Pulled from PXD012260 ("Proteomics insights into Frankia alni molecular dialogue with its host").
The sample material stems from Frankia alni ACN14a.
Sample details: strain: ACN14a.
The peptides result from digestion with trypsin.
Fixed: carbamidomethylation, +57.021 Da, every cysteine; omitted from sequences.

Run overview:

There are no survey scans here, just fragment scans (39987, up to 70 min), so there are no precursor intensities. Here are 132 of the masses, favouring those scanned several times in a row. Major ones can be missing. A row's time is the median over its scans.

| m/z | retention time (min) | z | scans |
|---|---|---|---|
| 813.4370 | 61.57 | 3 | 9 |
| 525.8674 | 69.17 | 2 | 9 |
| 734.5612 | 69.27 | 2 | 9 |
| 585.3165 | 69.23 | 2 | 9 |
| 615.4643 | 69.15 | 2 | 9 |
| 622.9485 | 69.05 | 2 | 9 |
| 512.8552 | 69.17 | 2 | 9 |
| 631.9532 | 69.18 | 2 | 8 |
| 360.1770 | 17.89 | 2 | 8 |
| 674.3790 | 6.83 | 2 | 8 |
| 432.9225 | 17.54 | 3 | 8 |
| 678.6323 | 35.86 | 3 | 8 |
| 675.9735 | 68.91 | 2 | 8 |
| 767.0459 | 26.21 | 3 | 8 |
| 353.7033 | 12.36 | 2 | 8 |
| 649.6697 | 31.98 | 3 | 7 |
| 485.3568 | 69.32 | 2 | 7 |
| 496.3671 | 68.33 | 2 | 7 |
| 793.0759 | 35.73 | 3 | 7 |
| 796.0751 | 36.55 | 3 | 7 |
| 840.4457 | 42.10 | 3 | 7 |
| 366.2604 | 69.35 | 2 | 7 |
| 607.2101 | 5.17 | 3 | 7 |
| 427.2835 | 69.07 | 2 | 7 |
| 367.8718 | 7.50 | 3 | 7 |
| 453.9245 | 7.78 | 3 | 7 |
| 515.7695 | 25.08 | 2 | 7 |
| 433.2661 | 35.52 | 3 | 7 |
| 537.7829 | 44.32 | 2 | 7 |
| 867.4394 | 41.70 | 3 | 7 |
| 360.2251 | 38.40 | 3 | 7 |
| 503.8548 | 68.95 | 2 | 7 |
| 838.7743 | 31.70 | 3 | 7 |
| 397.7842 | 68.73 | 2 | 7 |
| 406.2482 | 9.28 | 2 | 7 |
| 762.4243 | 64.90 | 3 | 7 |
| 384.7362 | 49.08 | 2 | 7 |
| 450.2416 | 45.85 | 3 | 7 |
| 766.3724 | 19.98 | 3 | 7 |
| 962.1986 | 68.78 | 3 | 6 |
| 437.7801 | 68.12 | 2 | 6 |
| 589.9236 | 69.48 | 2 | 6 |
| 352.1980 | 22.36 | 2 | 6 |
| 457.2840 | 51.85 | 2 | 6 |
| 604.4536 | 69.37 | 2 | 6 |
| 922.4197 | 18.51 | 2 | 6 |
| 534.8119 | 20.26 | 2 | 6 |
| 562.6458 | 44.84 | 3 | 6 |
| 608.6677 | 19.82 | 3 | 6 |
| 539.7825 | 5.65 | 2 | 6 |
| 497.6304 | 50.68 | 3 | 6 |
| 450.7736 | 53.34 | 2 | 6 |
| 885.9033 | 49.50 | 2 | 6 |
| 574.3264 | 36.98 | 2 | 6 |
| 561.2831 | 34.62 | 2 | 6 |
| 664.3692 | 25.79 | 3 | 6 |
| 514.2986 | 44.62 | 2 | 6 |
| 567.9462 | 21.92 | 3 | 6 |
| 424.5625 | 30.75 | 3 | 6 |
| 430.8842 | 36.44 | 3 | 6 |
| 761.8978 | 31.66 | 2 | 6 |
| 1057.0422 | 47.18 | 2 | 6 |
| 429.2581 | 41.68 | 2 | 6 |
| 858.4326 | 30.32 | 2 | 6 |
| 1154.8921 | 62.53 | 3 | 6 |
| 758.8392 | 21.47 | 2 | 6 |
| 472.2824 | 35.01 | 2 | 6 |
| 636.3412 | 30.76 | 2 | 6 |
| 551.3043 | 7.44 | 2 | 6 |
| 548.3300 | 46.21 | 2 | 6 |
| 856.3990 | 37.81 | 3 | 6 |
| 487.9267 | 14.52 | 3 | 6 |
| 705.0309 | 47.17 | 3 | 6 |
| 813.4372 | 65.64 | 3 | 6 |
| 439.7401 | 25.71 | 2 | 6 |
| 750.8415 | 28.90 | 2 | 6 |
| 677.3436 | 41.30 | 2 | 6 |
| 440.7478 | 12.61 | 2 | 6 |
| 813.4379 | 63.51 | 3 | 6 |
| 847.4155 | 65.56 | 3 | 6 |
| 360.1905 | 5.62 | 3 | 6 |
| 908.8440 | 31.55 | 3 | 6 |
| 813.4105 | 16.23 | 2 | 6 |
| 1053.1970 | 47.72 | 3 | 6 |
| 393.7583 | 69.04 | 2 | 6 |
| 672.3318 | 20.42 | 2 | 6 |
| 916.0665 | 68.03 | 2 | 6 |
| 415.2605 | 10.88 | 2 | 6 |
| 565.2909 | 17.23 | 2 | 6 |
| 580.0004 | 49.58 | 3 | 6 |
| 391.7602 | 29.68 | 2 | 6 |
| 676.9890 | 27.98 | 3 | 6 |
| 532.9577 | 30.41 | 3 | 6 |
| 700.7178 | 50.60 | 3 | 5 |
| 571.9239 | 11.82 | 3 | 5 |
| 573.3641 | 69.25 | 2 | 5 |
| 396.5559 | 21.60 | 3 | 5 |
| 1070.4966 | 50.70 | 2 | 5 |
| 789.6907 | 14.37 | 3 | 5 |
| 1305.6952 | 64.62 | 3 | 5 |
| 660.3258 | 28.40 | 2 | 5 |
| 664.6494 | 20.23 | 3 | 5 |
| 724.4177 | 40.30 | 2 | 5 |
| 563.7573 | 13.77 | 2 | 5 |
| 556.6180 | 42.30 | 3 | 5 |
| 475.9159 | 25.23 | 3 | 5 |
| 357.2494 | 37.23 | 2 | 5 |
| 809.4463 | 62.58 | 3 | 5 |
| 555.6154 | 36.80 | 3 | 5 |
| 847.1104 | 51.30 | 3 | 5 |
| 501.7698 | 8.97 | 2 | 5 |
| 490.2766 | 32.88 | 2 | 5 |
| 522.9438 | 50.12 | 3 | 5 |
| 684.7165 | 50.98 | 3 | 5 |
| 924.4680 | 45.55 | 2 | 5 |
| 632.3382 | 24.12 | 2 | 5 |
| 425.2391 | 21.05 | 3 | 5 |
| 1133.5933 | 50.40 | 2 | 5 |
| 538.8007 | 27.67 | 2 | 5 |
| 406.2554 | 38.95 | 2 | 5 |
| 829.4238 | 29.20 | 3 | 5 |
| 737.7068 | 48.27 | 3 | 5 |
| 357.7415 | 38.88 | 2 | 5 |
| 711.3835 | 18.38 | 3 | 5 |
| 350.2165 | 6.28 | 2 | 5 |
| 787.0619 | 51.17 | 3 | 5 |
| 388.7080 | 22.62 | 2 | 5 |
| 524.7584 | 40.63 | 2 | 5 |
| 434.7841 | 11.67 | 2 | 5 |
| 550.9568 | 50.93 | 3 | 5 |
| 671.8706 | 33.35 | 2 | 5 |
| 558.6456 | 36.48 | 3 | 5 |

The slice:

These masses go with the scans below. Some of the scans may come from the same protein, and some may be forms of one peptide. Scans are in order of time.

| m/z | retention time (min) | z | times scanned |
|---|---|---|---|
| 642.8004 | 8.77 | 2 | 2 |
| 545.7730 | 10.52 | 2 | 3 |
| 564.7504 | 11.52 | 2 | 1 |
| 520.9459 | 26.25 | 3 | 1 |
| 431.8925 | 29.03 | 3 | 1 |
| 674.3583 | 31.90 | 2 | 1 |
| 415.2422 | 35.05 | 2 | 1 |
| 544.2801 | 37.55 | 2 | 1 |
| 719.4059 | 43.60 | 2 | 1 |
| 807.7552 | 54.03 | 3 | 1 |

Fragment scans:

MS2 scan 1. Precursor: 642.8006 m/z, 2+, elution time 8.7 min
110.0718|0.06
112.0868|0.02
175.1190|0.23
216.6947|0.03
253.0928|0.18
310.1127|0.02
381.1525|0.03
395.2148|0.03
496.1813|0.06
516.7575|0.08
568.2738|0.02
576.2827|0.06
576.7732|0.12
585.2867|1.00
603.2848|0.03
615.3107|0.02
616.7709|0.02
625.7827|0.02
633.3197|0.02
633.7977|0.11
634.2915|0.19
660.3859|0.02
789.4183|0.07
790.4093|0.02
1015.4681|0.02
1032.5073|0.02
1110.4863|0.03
Matched peaks: y1 +R = 175.1190; y5 = 660.3859; y6 +E = 789.4183; y6 2+ = 395.2148; y9 +GAD = 1032.5073; y9 2+ = 516.7575; y10 2+ +H = 585.2867; b2 +DH = 253.0928; b3 +G = 310.1127; b4 +A = 381.1525; b5 +D = 496.1813; b10 = 1110.4863; y10-H2O 2+ = 576.2827; y10-NH3 2+ = 576.7732; p-H2O 2+ = 633.7977; p-NH3 2+ = 634.2915; Imm-H = 110.0718; Imm-R-NH3 = 112.0868
Plausible peptides:
#1 DHGADEESIRR [very strong]
From: Tyrosine specific protein phosphatase (FRAAL1993, Q0RP91)

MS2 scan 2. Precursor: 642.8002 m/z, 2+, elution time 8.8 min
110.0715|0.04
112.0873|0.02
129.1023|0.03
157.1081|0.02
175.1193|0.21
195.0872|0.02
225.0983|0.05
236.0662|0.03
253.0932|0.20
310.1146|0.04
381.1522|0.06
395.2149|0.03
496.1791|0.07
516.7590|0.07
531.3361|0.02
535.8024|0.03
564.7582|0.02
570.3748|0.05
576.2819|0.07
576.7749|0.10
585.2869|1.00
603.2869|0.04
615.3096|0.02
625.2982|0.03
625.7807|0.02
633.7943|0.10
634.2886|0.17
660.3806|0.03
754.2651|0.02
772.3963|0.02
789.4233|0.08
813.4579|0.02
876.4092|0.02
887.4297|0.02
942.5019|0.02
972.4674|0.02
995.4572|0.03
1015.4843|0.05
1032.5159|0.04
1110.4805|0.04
Same precursor as scan 1 and at about the same time. Recurring here: that scan's b10, y1, y5, y6, y6 2+, y9, y9 2+ and y10 2+.
Matched peaks: y1 +R = 175.1193; y4 +SIR = 531.3361; y5 +E = 660.3806; y6 +E = 789.4233; y6 2+ = 395.2149; y9 +GAD = 1032.5159; y9 2+ = 516.7590; y10 2+ +H = 585.2869; b2 +DH = 253.0932; b3 +G = 310.1146; b4 +A = 381.1522; b5 +D = 496.1791; b7 +EE = 754.2651; b10 +SIR = 1110.4805; y1-H2O = 157.1081; y6-NH3 = 772.3963; y7-NH3 = 887.4297; y9-NH3 = 1015.4843; y10-H2O 2+ = 576.2819; y10-NH3 2+ = 576.7749; a2 = 225.0983; p-H2O 2+ = 633.7943; p-NH3 2+ = 634.2886; int(HG) = 195.0872; Imm-H = 110.0715; Imm-R-NH3 = 112.0873
Plausible peptides:
#1 DHGADEESIRR [very strong]
From: Tyrosine specific protein phosphatase (FRAAL1993, Q0RP91)

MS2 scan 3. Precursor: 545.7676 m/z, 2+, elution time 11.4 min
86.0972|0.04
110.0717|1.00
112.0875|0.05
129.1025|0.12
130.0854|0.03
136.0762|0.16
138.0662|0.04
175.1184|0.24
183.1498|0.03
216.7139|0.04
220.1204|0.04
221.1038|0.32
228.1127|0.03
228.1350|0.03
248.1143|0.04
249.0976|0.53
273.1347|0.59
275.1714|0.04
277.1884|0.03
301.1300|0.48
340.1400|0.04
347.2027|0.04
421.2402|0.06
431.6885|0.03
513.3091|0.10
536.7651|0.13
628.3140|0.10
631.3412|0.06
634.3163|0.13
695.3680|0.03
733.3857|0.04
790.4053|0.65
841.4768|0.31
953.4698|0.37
Matched peaks: y1 +R = 175.1184; y3 +TA = 347.2027; y6 +ASE = 634.3163; y7 +V = 733.3857; y8 +G = 790.4053; y9 +Y = 953.4698; b2 +HY = 301.1300; b3-H2O = 340.1400; a2 = 273.1347; p-H2O 2+ = 536.7651; int(GVA) = 228.1350; Imm-H = 110.0717; Imm-R-NH3 = 112.0875; Imm-Y = 136.0762
Plausible peptides:
#1 HYGVASETAR [very strong]
From: Regulatory protein KorSA, GntR-family transcriptional regulator (FRAAL0287, Q0RTY2)

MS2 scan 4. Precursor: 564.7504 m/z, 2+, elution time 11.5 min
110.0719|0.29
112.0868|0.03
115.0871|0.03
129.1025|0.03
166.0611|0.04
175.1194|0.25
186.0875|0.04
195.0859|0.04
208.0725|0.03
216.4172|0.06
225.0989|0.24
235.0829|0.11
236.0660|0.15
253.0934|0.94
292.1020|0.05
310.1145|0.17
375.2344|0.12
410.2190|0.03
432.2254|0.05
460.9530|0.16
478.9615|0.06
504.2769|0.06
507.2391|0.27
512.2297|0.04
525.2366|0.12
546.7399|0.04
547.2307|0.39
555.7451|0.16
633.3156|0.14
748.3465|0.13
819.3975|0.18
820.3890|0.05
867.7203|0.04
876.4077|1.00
Compared with scan 2, this peptide measures about 156.10 Da lighter. Shared peaks include scan 2's b2, b3 and y1. Shifted by that mass, divided by the ion's charge: scan 2's y4 to 375.2344 (y3 here), y5 to 504.2769 (y4 here), y6 to 633.3156 (y5 here), y9 to 876.4077 (y8 here), y10 2+ to 507.2391 (y9 2+ here).
Matched peaks: y1 +R = 175.1194; y3 +SI = 375.2344; y4 +E = 504.2769; y5 +E = 633.3156; y6 +D = 748.3465; y8 +GA = 876.4077; y9 2+ +H = 507.2391; b2 +DH = 253.0934; b3 +G = 310.1145; b2-H2O = 235.0829; b3-H2O = 292.1020; a2 = 225.0989; p-H2O 2+ = 555.7451; int(HG) = 195.0859; Imm-H = 110.0719; Imm-R-NH3 = 112.0868
Plausible peptides:
#1 DHGADEESIR [very strong]
From: Tyrosine specific protein phosphatase (FRAAL1993, Q0RP91)

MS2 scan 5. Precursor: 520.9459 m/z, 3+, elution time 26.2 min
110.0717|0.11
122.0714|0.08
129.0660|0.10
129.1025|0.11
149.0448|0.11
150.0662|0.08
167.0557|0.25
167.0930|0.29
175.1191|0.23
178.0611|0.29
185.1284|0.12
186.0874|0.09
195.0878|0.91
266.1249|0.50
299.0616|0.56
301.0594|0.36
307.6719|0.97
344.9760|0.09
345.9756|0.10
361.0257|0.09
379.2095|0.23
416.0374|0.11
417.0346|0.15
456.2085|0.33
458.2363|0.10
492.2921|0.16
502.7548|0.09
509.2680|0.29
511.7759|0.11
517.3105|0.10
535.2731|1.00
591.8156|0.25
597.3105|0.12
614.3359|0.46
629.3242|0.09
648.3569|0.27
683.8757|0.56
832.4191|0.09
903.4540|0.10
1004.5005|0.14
Matched peaks: y1 +R = 175.1191; y5 = 614.3359; y5 2+ = 307.6719; y8 2+ +VSD = 458.2363; y10 2+ +PG = 535.2731; y11 2+ +L = 591.8156; y12 2+ +L = 648.3569; y13 2+ +A = 683.8757; b2 +GH = 195.0878; b3 +A = 266.1249; b4 +L = 379.2095; b5 +L = 492.2921; y5-NH3 = 597.3105; a2 = 167.0930; int(AL) = 185.1284; int(PGVSD) = 456.2085; Imm-H = 110.0717
Plausible peptides:
#1 GHALLPGVSDPERGR [very strong]
From: Tyrosine specific protein phosphatase (FRAAL1993, Q0RP91)
Likely also present: AGGQMLTAEADVRDK (3+), giving b2 = 129.0660; b3 = 186.0874; y4 = 517.3105; y7 = 832.4191; y8 = 903.4540; y9 = 1004.5005

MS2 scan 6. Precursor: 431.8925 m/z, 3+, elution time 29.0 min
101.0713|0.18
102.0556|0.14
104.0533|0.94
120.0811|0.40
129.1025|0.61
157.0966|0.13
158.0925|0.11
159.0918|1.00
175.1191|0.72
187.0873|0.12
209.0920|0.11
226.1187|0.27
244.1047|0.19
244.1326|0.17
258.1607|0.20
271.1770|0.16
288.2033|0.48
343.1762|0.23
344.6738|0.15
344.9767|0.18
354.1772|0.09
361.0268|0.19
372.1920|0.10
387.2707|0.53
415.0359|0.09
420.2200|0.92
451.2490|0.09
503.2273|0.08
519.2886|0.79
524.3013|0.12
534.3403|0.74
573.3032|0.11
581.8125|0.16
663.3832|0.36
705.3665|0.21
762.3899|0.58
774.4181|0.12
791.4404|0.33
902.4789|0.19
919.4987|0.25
Matched peaks: no assignments
Plausible peptides: not identified
Part of the spectrum fits: VGWVSTGR (2+), giving b2 = 157.0966; y1 = 175.1191; b3 = 343.1762; y4 = 420.2200; y5 = 519.2886; y6 = 705.3665; y7 = 762.3899

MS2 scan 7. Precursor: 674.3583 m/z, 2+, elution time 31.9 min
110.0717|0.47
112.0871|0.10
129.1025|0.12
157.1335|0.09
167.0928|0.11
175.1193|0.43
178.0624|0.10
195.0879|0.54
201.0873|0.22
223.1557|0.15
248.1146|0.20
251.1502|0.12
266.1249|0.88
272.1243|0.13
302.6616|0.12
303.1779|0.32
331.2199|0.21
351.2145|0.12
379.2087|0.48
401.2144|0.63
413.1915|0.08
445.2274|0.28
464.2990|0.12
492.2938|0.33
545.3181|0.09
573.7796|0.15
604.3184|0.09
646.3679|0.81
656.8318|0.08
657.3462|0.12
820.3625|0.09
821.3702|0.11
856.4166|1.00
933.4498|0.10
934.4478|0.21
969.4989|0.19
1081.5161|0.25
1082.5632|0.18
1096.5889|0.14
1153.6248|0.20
Against scan 5, this peptide measures about 213.11 Da lighter. Recurring here: that scan's b2, b3, b4, b5 and y1. Moved by the same mass: scan 5's y5 to 401.2144 (y3 here).
Matched peaks: y1 +R = 175.1193; y3 +PE = 401.2144; y8 = 856.4166; y9 +L = 969.4989; y11 +AL = 1153.6248; b2 +GH = 195.0879; b3 +A = 266.1249; b4 +L = 379.2087; b5 +L = 492.2938; b7 +PG = 646.3679; b3-H2O = 248.1146; a2 = 167.0928; a4 = 351.2145; a5 = 464.2990; Imm-H = 110.0717; Imm-R-NH3 = 112.0871
Plausible peptides:
#1 GHALLPGVSDPER [strong]
From: Tyrosine specific protein phosphatase (FRAAL1993, Q0RP91)

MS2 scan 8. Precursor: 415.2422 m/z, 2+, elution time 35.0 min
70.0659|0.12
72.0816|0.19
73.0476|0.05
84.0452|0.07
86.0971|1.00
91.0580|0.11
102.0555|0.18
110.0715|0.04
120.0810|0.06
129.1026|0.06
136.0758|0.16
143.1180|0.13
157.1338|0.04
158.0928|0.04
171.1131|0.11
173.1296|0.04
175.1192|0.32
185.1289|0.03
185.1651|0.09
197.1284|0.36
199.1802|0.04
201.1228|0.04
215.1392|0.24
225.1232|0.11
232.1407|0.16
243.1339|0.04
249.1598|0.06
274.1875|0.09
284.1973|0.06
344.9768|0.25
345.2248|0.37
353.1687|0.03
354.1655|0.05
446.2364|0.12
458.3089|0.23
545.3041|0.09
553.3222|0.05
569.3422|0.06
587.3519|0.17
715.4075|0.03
Matched peaks: y1 +R = 175.1192; y2 +V = 274.1875; y3 +A = 345.2248; y4 +I = 458.3089; y5 +E = 587.3519; b2 +EL = 243.1339; y1-NH3 = 158.0928; y5-H2O = 569.3422; b2-H2O = 225.1232; b3-H2O = 354.1655; a1 = 102.0555; a2 = 215.1392; int(AV-CO) = 143.1180; int(IA-CO) = 157.1338; int(AV) = 171.1131; int(IA) = 185.1289; int(IAV) = 284.1973; Imm-V = 72.0816; Imm-E-H2O = 84.0452; Imm-L/I = 86.0971
Plausible peptides:
#1 ELEIAVR [very strong]
From: DUF2255 family protein (FRAAL0902, Q0RS96)

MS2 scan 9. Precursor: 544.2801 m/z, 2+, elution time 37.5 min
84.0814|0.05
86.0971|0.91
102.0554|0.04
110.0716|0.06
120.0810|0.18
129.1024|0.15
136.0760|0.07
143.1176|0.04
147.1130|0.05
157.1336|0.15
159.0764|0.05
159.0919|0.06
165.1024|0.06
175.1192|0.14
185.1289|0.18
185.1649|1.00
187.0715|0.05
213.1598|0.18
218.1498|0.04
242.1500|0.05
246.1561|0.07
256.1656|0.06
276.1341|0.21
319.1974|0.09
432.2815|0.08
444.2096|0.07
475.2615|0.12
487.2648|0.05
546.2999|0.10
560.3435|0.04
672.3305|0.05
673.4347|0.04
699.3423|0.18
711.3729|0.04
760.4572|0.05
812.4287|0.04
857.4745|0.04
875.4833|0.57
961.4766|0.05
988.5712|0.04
Matched peaks: y5 = 487.2648; y7 +PD = 699.3423; y8 +I = 812.4287; b2 +FQ = 276.1341; Imm-L/I = 86.0971; Imm-F = 120.0810
Plausible peptides:
#1 FQIPDSAGRP [strong]
From: Regulatory protein KorSA, GntR-family transcriptional regulator (FRAAL0287, Q0RTY2)

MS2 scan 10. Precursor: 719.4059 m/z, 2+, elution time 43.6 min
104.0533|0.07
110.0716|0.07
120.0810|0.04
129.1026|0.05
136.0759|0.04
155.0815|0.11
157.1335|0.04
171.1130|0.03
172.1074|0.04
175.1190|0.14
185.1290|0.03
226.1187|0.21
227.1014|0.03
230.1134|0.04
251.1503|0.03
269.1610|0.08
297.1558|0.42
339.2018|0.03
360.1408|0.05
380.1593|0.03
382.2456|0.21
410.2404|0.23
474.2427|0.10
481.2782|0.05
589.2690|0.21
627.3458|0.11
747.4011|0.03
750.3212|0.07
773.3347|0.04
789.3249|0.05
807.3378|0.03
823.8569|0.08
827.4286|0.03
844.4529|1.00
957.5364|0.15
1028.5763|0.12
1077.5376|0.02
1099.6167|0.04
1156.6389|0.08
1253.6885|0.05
Matched peaks: y1 +R = 175.1190; y7 = 747.4011; y8 +P = 844.4529; y9 +L = 957.5364; y10 +A = 1028.5763; y11 +A = 1099.6167; y12 +G = 1156.6389; y13 +P = 1253.6885; y13 2+ = 627.3458; b2 +LA = 185.1290; b4 +PG = 339.2018; b5 +A = 410.2404; b6 +A = 481.2782; y8-NH3 = 827.4286; a2 = 157.1335; a5 = 382.2456; int(PG) = 155.0815; int(APG) = 226.1187; int(APGA) = 297.1558
Plausible peptides:
#1 LAPGAALPSTAELAR [very strong]
From: Regulatory protein KorSA, GntR-family transcriptional regulator (FRAAL0287, Q0RTY2)

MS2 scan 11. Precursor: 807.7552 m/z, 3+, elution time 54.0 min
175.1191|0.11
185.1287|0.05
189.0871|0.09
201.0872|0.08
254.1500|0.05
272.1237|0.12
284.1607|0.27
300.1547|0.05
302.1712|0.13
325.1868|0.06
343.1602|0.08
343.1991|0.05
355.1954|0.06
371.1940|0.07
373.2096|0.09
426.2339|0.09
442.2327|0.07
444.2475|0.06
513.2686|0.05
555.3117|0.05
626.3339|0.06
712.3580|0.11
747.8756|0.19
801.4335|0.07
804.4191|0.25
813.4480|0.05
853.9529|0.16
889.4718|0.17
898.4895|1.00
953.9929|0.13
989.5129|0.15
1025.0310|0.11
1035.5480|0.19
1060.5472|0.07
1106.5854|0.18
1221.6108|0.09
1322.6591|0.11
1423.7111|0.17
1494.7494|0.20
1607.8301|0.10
Matched peaks: y1 +R = 175.1191; y8 = 801.4335; y9 +P = 898.4895; y10 +H = 1035.5480; y11 +A = 1106.5854; y12 +D = 1221.6108; y13 +T = 1322.6591; y14 +T = 1423.7111; y14 2+ = 712.3580; y15 +A = 1494.7494; y15 2+ = 747.8756; y16 +I = 1607.8301; y16 2+ = 804.4191; y17 2+ +V = 853.9529; y18 2+ +A = 889.4718; y19 2+ +E = 953.9929; y20 2+ +A = 989.5129; y21 2+ +A = 1025.0310; y22 2+ +A = 1060.5472; b2 +TS = 189.0871; b3 +L = 302.1712; b4 +A = 373.2096; b5 +A = 444.2475; b3-H2O = 284.1607; b4-H2O = 355.1954; b5-H2O = 426.2339; int(LA) = 185.1287; int(AE) = 201.0872; int(AAE) = 272.1237; int(EAV) = 300.1547; int(AAAE) = 343.1602; int(SLAA) = 343.1991; int(AEAV) = 371.1940
Plausible peptides:
#1 TSLAAAEAVIATTDAHPGGVAGWVR [very strong]
From: Tyrosine specific protein phosphatase (FRAAL1993, Q0RP91)

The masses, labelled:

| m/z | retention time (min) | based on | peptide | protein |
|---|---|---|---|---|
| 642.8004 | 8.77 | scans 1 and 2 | DHGADEESIRR | Tyrosine specific protein phosphatase (Q0RP91) |
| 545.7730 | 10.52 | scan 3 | HYGVASETAR | Regulatory protein KorSA, GntR-family transcriptional regulator (Q0RTY2) |
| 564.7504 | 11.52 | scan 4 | DHGADEESIR | Tyrosine specific protein phosphatase (Q0RP91) |
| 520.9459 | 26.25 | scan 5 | GHALLPGVSDPERGR | Tyrosine specific protein phosphatase (Q0RP91) |
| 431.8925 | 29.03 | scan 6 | no label | - |
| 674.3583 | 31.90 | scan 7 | GHALLPGVSDPER | Tyrosine specific protein phosphatase (Q0RP91) |
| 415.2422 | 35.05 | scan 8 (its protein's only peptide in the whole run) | ELEIAVR | DUF2255 family protein (Q0RS96) (rests on one peptide) |
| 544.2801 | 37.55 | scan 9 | FQIPDSAGRP | Regulatory protein KorSA, GntR-family transcriptional regulator (Q0RTY2) |
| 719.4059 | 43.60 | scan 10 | LAPGAALPSTAELAR | Regulatory protein KorSA, GntR-family transcriptional regulator (Q0RTY2) |
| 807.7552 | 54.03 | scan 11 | TSLAAAEAVIATTDAHPGGVAGWVR | Tyrosine specific protein phosphatase (Q0RP91) |

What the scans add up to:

- Scans 1, 2, 4, 5, 7 and 11: 5 peptides of Tyrosine specific protein phosphatase (FRAAL1993, Q0RP91). These scans cover residues 203-217 and 222-257 of its 264 residues.
- Scans 3, 9 and 10: 3 peptides of Regulatory protein KorSA, GntR-family transcriptional regulator (FRAAL0287, Q0RTY2). These scans cover residues 24-48 and 254-263 of its 263 residues.